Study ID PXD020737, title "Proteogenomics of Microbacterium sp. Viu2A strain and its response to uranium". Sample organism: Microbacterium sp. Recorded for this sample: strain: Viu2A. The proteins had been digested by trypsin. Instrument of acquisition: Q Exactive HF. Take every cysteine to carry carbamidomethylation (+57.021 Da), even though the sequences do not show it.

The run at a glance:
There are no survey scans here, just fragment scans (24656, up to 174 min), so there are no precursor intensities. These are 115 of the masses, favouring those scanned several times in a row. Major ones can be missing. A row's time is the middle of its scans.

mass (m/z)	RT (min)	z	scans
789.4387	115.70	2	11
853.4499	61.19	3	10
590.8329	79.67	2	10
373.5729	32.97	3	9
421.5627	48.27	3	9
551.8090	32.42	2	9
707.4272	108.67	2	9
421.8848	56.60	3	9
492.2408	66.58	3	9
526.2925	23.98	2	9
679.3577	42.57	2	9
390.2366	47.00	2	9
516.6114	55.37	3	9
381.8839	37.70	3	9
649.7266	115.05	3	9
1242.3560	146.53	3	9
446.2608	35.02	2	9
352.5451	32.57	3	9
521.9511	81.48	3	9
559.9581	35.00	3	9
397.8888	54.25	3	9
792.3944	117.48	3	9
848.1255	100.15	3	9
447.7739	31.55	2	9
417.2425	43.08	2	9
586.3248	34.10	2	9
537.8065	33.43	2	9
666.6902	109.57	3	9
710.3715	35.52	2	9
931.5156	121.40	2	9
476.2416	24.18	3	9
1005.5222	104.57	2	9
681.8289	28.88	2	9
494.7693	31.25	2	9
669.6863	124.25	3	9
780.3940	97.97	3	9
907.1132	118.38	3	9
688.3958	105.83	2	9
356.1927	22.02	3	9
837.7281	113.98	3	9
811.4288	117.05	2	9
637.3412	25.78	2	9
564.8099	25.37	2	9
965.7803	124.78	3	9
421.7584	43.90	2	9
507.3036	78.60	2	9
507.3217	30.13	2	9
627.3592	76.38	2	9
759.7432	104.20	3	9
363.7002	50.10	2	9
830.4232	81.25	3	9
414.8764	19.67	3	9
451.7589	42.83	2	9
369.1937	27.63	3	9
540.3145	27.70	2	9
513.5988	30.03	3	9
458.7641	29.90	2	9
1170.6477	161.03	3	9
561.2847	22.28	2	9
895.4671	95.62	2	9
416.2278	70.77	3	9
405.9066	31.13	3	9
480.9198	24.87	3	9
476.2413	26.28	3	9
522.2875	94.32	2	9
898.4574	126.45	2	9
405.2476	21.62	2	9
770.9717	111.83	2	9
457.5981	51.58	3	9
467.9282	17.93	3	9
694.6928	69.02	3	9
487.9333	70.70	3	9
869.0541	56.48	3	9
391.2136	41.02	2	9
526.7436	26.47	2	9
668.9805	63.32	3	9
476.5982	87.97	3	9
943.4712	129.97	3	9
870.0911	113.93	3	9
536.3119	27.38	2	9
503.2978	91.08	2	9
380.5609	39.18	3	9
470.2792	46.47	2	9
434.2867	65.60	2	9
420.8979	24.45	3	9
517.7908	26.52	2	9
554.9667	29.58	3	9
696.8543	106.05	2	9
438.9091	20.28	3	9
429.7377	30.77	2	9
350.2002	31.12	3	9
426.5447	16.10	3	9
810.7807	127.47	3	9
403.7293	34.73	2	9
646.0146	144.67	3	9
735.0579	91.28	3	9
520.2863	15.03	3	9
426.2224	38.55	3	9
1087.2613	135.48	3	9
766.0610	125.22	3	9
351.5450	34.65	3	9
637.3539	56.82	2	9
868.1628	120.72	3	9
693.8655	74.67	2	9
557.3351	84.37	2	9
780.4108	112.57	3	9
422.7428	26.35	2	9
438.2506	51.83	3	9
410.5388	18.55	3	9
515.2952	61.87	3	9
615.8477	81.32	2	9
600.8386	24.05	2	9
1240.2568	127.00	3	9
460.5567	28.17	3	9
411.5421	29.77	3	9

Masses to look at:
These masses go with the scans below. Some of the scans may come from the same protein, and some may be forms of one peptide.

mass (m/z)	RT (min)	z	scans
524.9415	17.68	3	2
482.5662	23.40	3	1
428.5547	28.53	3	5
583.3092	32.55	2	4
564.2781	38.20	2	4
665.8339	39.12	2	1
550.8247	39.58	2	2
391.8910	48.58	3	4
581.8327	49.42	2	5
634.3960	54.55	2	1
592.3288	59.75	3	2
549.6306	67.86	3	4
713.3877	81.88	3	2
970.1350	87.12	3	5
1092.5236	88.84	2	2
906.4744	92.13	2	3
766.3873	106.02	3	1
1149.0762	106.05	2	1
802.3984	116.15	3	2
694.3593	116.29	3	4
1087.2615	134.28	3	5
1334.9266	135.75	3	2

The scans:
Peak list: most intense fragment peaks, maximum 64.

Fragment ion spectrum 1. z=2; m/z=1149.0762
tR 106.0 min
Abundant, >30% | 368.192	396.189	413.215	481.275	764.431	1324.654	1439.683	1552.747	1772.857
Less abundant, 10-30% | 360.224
Top hit: GGQGLIGYIDSSQAADFSAVNVK [weak, 60%]
Peak identities: 360.22 = y3+, 396.19 = b5-NH3+, 413.22 = b5+, 764.43 = y7+

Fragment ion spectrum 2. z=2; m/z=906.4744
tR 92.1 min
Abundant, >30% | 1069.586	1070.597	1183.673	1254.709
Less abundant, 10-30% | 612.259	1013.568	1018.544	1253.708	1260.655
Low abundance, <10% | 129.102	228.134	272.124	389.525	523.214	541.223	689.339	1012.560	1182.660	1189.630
Top hit: GTEDGVAIGPLIDADAVAK [strong, 90%]
Peak identities: 129.10 = y1-H2O+, 228.13 = internal-GVA, 272.12 = internal-DGV, 541.22 = b6-H2O+, 612.26 = b7-H2O+, 689.34 = y7+, 1012.56 = y10+, 1069.59 = y11+, 1182.66 = y12+, 1253.71 = y13+

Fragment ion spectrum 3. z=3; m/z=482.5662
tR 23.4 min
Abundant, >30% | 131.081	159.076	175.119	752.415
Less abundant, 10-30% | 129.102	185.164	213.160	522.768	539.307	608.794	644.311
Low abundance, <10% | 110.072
Top hit: SAAGDEFRSNVHR [strong, 90%]
Peak identities: 110.07 = immonium H, 131.08 = a2+, 159.08 = b2+, 175.12 = y1+, 522.77 = y8++, 608.79 = y10++, 644.31 = y11++

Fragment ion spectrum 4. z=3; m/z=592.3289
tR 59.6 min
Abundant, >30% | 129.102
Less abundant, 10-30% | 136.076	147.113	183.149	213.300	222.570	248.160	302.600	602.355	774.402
Top hit: KVFGDRIDEIPVSATK [strong, 90%]
Peak identities: 129.10 = y1-H2O+, 147.11 = y1+, 248.16 = y2+, 602.36 = y6+, 774.40 = y14++

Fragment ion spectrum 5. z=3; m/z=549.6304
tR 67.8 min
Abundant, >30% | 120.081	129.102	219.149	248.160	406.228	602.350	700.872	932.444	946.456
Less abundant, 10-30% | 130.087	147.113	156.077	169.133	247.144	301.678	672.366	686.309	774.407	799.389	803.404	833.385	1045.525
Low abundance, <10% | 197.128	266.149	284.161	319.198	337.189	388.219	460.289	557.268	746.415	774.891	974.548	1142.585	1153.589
Against scan 4, this peptide measures about 128.10 Da lighter. Shared peaks include scan 4's y1+, y2+, y6+ and y14++.
Top hit: VFGDRIDEIPVSATK [very strong, 99%]
Peak identities: 120.08 = immonium F, 129.10 = y1-H2O+, 130.09 = y1-NH3+, 147.11 = y1+, 169.13 = internal-PV-CO, 197.13 = internal-PV, 219.15 = a2+, 247.14 = b2+, 248.16 = y2+, 266.15 = internal-PVS-H2O, 284.16 = internal-PVS, 301.68 = y6++, 319.20 = y3+, 388.22 = y4-H2O+, 406.23 = y4+, 602.35 = y6+, 672.37 = y12++, 700.87 = y13++, 774.41 = y14++, 803.40 = b7+, 932.44 = b8+, 1045.53 = b9+, 1142.59 = b10+

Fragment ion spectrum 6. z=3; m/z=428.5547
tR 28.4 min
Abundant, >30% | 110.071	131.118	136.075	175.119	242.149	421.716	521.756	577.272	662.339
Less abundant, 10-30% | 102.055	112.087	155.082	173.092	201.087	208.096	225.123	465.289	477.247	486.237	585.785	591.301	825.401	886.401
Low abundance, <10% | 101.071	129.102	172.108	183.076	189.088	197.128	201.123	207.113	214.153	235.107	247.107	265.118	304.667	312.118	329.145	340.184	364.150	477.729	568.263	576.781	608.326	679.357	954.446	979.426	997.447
Top hit: LQAEYANYRR [very strong, 99%]
Peak identities: 101.07 = immonium Q, 102.06 = immonium E, 112.09 = immonium R-NH3, 136.08 = immonium Y, 173.09 = internal-AE-CO, 175.12 = y1+, 183.08 = internal-AE-H2O, 201.09 = internal-AE, 207.11 = internal-YA-CO, 214.15 = a2+, 225.12 = b2-NH3+, 235.11 = internal-YA, 242.15 = b2+, 304.67 = y4++, 329.15 = internal-QAE, 340.18 = y5++, 364.15 = internal-AEY, 421.72 = y6++, 477.73 = y7-NH3++, 486.24 = y7++, 521.76 = y8++, 576.78 = y9-H2O++, 577.27 = y9-NH3++, 585.79 = y9++, 591.30 = y4-NH3+, 608.33 = y4+, 662.34 = y5-NH3+, 679.36 = y5+, 825.40 = y6-NH3+, 954.45 = y7-NH3+

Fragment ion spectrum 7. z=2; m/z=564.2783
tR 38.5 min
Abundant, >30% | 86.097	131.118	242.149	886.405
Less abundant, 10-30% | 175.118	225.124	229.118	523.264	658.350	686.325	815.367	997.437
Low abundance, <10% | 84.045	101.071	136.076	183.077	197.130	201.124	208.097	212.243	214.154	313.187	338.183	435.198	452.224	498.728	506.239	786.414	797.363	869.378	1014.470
Compared with scan 6, this peptide measures about 156.10 Da lighter. Shared peaks include that scan's b2+ and y1+. Shifted by that mass: scan 6's y4+ to 452.22 (y3+ here), y5+ to 523.26 (y4+ here).
Top hit: LQAEYANYR [very strong, 99%]
Peak identities: 84.05 = immonium E-H2O, 86.10 = immonium L/I, 101.07 = immonium Q, 136.08 = immonium Y, 175.12 = y1+, 214.15 = a2+, 225.12 = b2-NH3+, 242.15 = b2+, 313.19 = b3+, 338.18 = y2+, 435.20 = y3-NH3+, 452.22 = y3+, 498.73 = y8-H2O++, 506.24 = y4-NH3+, 523.26 = y4+, 686.33 = y5+, 797.36 = y6-H2O+, 815.37 = y6+, 869.38 = y7-NH3+, 886.41 = y7+, 997.44 = y8-NH3+, 1014.47 = y8+

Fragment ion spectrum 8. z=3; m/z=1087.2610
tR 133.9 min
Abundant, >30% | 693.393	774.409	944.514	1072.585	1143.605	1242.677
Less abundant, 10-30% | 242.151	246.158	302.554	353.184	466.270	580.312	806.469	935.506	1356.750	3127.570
Top hit: QIQLNILEVKNPEADAQLVAQGIAEQLSAR [weak, 60%]
Peak identities: 242.15 = b2+, 246.16 = y2+, 353.18 = b3-NH3+, 466.27 = b4-NH3+, 580.31 = b5-NH3+, 693.39 = b6-NH3+, 774.41 = y7+, 806.47 = b7-NH3+, 935.51 = b8-NH3+, 944.51 = y9+, 1072.59 = y10+, 1143.61 = y11+, 1242.68 = y12+

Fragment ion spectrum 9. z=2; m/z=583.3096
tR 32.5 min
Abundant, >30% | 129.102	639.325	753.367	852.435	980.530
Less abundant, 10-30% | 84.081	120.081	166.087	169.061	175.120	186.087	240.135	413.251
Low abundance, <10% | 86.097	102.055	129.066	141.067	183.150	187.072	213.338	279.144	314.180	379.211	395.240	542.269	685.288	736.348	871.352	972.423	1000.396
Top hit: GQKVNPYGFR [very strong, 99%]
Peak identities: 84.08 = immonium K-NH3, 120.08 = immonium F, 169.06 = b2-NH3+, 175.12 = y1+, 186.09 = b2+, 314.18 = b3+, 379.21 = y3+, 395.24 = b4-H2O+, 413.25 = b4+, 542.27 = y4+, 639.33 = y5+, 753.37 = y6+, 852.44 = y7+, 980.53 = y8+

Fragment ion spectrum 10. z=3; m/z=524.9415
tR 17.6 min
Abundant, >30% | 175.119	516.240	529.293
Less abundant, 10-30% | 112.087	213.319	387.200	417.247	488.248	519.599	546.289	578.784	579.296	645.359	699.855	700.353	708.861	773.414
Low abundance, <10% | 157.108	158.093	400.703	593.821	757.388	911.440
Top hit: RTEEQRQVEIER [very strong, 99%]
Peak identities: 112.09 = immonium R-NH3, 157.11 = y1-H2O+, 158.09 = y1-NH3+, 175.12 = y1+, 387.20 = b3+, 400.70 = b6++, 417.25 = y3+, 488.25 = a4+, 516.24 = b4+, 529.29 = y8++, 546.29 = y4+, 593.82 = y9++, 645.36 = y5+, 699.86 = b11++, 700.35 = y11-NH3++, 708.86 = y11++, 773.41 = y6+, 911.44 = b7-NH3+

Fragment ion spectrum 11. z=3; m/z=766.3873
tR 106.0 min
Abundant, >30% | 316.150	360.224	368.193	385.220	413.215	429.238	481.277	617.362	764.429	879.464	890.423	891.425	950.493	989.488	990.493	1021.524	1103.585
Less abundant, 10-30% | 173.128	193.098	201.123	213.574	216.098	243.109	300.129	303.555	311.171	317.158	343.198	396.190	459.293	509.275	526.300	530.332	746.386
Top hit: GGQGLIGYIDSSQAADFSAVNVK [very strong, 99%]
Peak identities: 216.10 = internal-SQ, 243.11 = b3+, 300.13 = b4+, 316.15 = internal-IDS, 343.20 = y3-NH3+, 360.22 = y3+, 385.22 = a5+, 396.19 = b5-NH3+, 413.22 = b5+, 459.29 = y4+, 509.28 = b6-NH3+, 526.30 = b6+, 530.33 = y5+, 617.36 = y6+, 746.39 = b8+, 764.43 = y7+, 879.46 = y8+, 950.49 = y9+, 990.49 = y19-H2O++, 1021.52 = y10+

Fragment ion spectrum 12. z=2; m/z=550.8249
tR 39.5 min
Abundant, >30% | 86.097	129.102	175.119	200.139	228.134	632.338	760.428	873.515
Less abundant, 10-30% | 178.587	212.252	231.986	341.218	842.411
Top hit: NLLKTQLDR [very strong, 99%]
Peak identities: 86.10 = immonium L/I, 175.12 = y1+, 200.14 = a2+, 228.13 = b2+, 341.22 = b3+, 632.34 = y5+, 760.43 = y6+, 873.52 = y7+

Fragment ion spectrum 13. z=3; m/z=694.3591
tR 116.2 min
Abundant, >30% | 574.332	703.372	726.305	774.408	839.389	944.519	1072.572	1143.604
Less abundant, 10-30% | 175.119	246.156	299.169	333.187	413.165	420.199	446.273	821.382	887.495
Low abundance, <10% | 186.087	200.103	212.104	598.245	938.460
Top hit: NPEADAQLVAQGIAEQLSAR [very strong, 99%]
Peak identities: 175.12 = y1+, 186.09 = internal-QG, 200.10 = internal-AQ, 212.10 = b2+, 246.16 = y2+, 299.17 = internal-VAQ, 333.19 = y3+, 413.17 = internal-PEAD, 446.27 = y4+, 574.33 = y5+, 598.25 = b6+, 703.37 = y6+, 726.31 = b7+, 774.41 = y7+, 821.38 = b8-H2O+, 839.39 = b8+, 887.50 = y8+, 938.46 = b9+, 944.52 = y9+, 1072.57 = y10+, 1143.60 = y11+

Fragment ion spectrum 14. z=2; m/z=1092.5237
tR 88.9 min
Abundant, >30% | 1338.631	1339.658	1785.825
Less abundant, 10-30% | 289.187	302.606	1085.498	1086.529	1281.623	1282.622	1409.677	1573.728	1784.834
Top hit: TGLQPDYAGPVFTNQGDTFR [strong, 90%]
Peak identities: 1085.50 = y9+, 1281.62 = y11+, 1282.62 = y11+ iso1, 1338.63 = y12+, 1409.68 = y13+, 1784.83 = y16+

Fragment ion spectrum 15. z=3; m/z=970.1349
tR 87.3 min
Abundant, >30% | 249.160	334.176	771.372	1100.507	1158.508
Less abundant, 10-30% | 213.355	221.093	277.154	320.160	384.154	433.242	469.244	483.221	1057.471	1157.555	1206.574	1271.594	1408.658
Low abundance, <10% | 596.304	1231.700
Top hit: IYGYVLGGGVTADAYHITGNDPEGNGAAR [strong, 90%]
Peak identities: 221.09 = internal-YG, 249.16 = a2+, 277.15 = b2+, 320.16 = internal-GYV, 334.18 = b3+, 384.15 = internal-YGY, 433.24 = internal-GYVL, 483.22 = internal-YGYV, 596.30 = b5+, 771.37 = y8+, 1057.47 = y11+, 1100.51 = y23++, 1158.51 = y12+, 1206.57 = y25++, 1271.59 = y13+, 1408.66 = y14+

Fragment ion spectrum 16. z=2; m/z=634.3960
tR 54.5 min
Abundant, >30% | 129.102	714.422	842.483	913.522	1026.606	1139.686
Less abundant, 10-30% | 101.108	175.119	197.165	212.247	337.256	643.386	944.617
Top hit: KLIAQAAQGVLR [very strong, 99%]
Peak identities: 101.11 = a1+, 175.12 = y1+, 337.26 = b3-H2O+, 643.39 = y6+, 714.42 = y7+, 842.48 = y8+, 913.52 = y9+, 1026.61 = y10+, 1139.69 = y11+

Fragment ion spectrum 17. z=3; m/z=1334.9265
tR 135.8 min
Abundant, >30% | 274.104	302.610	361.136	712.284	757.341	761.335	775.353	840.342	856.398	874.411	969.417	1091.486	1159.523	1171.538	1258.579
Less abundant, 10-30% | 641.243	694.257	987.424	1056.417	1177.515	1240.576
Top hit: unassigned

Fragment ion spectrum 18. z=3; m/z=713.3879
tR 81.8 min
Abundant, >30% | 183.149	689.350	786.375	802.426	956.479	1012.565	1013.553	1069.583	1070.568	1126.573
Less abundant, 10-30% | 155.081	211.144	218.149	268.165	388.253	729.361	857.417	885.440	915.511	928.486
Top hit: IGRGTEDGVAIGPLIDADAVAK [very strong, 99%]
Peak identities: 155.08 = internal-GP, 183.15 = internal-PL-CO, 211.14 = internal-PL, 218.15 = y2+, 268.17 = internal-IGP, 388.25 = y4+, 689.35 = y7+, 729.36 = b7+, 786.38 = b8+, 802.43 = y8+, 885.44 = b9+, 915.51 = y9+, 928.49 = a10+, 956.48 = b10+, 1012.57 = y10+, 1069.58 = b11+, 1126.57 = b12+

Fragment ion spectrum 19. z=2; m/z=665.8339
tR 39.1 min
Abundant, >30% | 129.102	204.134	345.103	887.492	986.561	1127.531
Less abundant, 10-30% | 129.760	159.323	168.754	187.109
Top hit: DGGDVIVRDAEGK [strong, 90%]
Peak identities: 129.10 = y1-H2O+, 187.11 = y2-NH3+, 204.13 = y2+, 345.10 = b4+, 887.49 = y8+, 986.56 = y9+, 1127.53 = b11+

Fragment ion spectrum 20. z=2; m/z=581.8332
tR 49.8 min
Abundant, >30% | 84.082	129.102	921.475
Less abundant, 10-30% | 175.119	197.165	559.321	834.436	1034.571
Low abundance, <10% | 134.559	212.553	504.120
Top hit: KISFQVGVER [very strong, 99%]
Peak identities: 84.08 = immonium K-NH3, 175.12 = y1+, 559.32 = y5+, 834.44 = y7+, 921.48 = y8+, 1034.57 = y9+

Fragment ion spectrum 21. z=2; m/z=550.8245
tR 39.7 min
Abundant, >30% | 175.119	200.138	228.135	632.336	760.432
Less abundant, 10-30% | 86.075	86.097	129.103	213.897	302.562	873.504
Same precursor as scan 12 and at about the same time. Shared peaks include that scan's b2+, y1+, y5+ and y6+.
Top hit: NLLKTQLDR [very strong, 99%]
Peak identities: 86.10 = immonium L/I, 175.12 = y1+, 200.14 = a2+, 228.14 = b2+, 632.34 = y5+, 760.43 = y6+

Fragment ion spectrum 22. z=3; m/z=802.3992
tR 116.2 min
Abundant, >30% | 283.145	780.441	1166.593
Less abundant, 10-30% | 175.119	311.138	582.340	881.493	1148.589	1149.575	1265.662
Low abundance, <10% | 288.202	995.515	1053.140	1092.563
Top hit: FYSTEGNLDIVGNNTPTFFLR [strong, 90%]
Peak identities: 175.12 = y1+, 283.15 = a2+, 288.20 = y2+, 311.14 = b2+, 582.34 = y4+, 780.44 = y6+, 881.49 = y7+, 1148.59 = y10-H2O+, 1149.58 = y10-NH3+, 1166.59 = y10+, 1265.66 = y11+

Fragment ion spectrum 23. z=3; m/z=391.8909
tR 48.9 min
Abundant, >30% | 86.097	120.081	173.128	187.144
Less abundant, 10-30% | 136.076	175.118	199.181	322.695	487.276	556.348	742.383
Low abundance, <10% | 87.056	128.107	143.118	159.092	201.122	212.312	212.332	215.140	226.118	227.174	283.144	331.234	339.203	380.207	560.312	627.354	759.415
Top hit: SITIDAIRER [strong, 90%]
Peak identities: 86.10 = immonium L/I, 173.13 = a2+, 175.12 = y1+, 187.14 = internal-IT-CO, 201.12 = b2+, 215.14 = internal-IT, 322.70 = y5++, 380.21 = y6++, 487.28 = y8++, 627.35 = y5-NH3+, 742.38 = y6-NH3+, 759.42 = y6+

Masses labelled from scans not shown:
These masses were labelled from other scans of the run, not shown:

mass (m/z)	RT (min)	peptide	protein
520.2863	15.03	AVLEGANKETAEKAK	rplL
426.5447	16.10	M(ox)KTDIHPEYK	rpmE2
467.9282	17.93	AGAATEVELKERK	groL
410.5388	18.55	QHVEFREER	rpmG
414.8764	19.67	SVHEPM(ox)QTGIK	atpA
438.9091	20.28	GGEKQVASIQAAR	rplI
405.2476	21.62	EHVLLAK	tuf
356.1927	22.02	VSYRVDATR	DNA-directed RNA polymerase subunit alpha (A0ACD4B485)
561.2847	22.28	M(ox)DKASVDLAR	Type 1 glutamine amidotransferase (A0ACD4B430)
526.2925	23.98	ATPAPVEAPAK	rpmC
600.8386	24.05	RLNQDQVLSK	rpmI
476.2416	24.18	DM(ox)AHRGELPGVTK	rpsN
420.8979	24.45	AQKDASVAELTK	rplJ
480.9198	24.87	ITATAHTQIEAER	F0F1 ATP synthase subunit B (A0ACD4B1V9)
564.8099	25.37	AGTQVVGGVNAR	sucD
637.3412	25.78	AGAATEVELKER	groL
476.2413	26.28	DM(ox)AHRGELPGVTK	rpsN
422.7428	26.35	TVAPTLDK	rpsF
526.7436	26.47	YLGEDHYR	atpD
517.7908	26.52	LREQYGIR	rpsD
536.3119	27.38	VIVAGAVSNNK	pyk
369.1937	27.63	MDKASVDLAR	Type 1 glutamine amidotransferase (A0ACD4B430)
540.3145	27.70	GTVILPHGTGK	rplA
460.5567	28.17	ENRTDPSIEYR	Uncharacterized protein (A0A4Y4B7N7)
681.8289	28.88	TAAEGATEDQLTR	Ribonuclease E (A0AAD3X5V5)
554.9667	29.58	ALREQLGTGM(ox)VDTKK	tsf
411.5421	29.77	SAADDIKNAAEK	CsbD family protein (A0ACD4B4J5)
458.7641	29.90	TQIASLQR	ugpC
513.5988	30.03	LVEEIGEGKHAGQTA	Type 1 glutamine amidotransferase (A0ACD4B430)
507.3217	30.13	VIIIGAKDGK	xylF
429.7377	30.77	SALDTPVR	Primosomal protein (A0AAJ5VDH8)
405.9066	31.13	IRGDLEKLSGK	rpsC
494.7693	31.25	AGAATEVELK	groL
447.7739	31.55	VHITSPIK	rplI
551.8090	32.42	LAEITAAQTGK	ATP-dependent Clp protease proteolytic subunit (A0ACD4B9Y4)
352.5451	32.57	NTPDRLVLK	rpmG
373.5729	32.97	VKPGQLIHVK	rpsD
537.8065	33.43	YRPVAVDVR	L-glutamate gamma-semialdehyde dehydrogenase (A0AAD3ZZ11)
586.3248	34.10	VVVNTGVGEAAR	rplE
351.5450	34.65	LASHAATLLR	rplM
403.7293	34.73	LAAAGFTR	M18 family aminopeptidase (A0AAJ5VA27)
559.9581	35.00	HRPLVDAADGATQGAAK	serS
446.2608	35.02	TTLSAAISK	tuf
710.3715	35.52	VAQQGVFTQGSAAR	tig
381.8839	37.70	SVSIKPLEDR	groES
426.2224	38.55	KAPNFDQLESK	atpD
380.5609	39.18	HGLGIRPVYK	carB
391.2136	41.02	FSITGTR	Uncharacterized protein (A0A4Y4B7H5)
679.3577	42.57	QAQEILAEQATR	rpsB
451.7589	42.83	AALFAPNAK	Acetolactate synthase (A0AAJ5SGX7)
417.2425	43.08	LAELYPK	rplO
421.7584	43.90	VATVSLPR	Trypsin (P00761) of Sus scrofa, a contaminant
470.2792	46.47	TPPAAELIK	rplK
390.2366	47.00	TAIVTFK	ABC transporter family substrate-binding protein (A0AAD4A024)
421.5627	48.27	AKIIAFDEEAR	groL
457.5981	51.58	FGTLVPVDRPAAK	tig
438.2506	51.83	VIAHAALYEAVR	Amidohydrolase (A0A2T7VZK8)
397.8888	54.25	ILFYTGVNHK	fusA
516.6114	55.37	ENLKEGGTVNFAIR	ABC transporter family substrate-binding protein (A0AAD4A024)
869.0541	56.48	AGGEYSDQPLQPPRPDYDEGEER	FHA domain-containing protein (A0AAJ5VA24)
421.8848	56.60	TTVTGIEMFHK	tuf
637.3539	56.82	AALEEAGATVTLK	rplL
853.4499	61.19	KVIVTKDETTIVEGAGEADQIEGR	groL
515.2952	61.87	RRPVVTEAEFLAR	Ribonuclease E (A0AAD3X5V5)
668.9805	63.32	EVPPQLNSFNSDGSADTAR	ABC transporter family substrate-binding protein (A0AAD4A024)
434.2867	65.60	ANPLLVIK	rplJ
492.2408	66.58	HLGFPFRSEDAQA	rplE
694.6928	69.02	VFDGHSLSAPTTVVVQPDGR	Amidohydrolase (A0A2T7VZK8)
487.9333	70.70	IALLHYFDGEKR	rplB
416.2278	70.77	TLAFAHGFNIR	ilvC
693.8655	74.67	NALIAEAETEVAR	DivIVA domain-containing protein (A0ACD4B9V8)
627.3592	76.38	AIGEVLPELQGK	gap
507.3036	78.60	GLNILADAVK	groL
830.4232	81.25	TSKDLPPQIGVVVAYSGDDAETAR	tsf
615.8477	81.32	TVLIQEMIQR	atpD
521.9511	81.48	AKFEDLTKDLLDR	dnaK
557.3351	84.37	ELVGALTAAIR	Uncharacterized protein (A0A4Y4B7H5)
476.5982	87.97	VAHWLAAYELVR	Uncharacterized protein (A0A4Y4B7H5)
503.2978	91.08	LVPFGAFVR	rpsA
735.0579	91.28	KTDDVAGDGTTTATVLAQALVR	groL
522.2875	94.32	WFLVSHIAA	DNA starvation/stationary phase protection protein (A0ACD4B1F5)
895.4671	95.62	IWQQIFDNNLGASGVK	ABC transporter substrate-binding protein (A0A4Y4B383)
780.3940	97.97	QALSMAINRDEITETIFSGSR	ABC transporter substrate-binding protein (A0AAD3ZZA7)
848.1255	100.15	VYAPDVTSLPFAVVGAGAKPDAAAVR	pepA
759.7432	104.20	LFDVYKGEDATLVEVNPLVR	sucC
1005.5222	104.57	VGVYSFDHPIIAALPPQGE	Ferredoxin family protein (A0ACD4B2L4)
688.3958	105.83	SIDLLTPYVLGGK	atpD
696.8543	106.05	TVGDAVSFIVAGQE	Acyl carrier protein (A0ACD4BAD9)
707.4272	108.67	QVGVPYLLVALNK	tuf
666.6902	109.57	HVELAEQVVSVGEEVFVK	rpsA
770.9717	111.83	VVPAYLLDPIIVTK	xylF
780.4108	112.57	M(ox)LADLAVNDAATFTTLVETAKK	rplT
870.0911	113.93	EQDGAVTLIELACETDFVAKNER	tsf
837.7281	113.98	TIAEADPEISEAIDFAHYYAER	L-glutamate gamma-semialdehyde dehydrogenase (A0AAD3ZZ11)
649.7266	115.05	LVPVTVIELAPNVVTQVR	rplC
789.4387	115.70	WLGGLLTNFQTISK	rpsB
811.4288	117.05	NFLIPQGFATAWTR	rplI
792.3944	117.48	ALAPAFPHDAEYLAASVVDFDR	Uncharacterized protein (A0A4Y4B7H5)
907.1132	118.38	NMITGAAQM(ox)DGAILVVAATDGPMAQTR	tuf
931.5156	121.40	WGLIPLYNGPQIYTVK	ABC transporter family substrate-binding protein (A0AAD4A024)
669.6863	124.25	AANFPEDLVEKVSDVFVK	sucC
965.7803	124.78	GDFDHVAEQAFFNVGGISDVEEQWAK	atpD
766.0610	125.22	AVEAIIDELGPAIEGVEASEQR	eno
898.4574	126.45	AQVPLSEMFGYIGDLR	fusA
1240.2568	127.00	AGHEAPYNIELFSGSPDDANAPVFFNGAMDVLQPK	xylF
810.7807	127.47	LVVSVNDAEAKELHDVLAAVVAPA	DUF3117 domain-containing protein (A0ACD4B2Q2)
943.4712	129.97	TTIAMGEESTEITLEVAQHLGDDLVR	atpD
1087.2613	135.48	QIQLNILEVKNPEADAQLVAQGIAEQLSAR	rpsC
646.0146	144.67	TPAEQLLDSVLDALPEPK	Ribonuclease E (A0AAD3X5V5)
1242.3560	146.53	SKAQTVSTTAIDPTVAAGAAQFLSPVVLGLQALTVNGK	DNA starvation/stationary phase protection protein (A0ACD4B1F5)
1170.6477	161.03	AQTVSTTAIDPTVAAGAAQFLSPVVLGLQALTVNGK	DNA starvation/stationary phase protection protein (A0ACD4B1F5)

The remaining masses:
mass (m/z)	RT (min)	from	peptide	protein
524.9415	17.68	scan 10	RTEEQRQVEIER	grpE
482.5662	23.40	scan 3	SAAGDEFRSNVHR	RimK family alpha-L-glutamate ligase (A0ACD4BB04)
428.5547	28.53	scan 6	LQAEYANYRR	grpE
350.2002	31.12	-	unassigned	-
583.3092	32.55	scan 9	GQKVNPYGFR	rpsC
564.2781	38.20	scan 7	LQAEYANYR	grpE
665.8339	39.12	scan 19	DGGDVIVRDAEGK	NAD(P)H-binding protein (A0AAJ5V9B4)
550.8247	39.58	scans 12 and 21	NLLKTQLDR	rpsC
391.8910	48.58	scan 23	SITIDAIRER	Catalase (A0ACD4B5A3)
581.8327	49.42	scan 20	KISFQVGVER	rplS
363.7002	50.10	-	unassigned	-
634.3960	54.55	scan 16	KLIAQAAQGVLR	NAD-dependent succinate-semialdehyde dehydrogenase (A0ACD4B3R4)
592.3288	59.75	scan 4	KVFGDRIDEIPVSATK	3-oxoacyl-[acyl-carrier-protein] synthase 2 (A0A4Y4B8S5)
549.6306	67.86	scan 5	VFGDRIDEIPVSATK	3-oxoacyl-[acyl-carrier-protein] synthase 2 (A0A4Y4B8S5)
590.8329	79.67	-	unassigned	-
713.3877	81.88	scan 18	IGRGTEDGVAIGPLIDADAVAK	NAD-dependent succinate-semialdehyde dehydrogenase (A0ACD4B3R4)
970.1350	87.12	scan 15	IYGYVLGGGVTADAYHITGNDPEGNGAAR	3-oxoacyl-[acyl-carrier-protein] synthase 2 (A0A4Y4B8S5)
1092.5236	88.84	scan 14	TGLQPDYAGPVFTNQGDTFR	Isopeptide-forming domain-containing fimbrial protein (A0AAD3WZC3)
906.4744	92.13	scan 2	GTEDGVAIGPLIDADAVAK	NAD-dependent succinate-semialdehyde dehydrogenase (A0ACD4B3R4)
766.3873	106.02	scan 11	GGQGLIGYIDSSQAADFSAVNVK	pstS
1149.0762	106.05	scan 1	GGQGLIGYIDSSQAADFSAVNVK (uncertain)	pstS, if the peptide is right
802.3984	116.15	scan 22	FYSTEGNLDIVGNNTPTFFLR	Catalase (A0ACD4B5A3)
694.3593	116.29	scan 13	NPEADAQLVAQGIAEQLSAR	rpsC
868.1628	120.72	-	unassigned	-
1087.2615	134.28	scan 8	QIQLNILEVKNPEADAQLVAQGIAEQLSAR (uncertain)	rpsC, if the peptide is right
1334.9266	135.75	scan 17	unassigned	-

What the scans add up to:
- Scans 2, 16 and 18: 3 peptides of NAD-dependent succinate-semialdehyde dehydrogenase (NMQ05_14295, A0ACD4B3R4, Microbacterium maritypicum). These scans cover residues 245-256 and 323-344 of its 488 residues.
- Scans 4, 5 and 15: 3 peptides of 3-oxoacyl-[acyl-carrier-protein] synthase 2 (F6W70_09200, A0A4Y4B8S5, Microbacterium maritypicum). These scans cover residues 252-280 and 319-334 of its 412 residues.
- Scans 6, 7 and 10: 3 peptides of Protein GrpE (grpE, A0AAJ5VAQ6, Microbacterium maritypicum). These scans cover residues 91-112 of its 217 residues.
- Scans 9, 12, 13 and 21: 3 peptides of 30S ribosomal protein S3 (rpsC, A0ACD4B4N2, Microbacterium maritypicum). These scans cover residues 2-11, 45-53 and 112-131 of its 251 residues. Scan 8 may belong here too.
- Scans 22 and 23: 2 peptides of Catalase (NMQ05_17620, A0ACD4B5A3, Microbacterium maritypicum). These scans cover residues 114-134 and 454-463 of its 483 residues.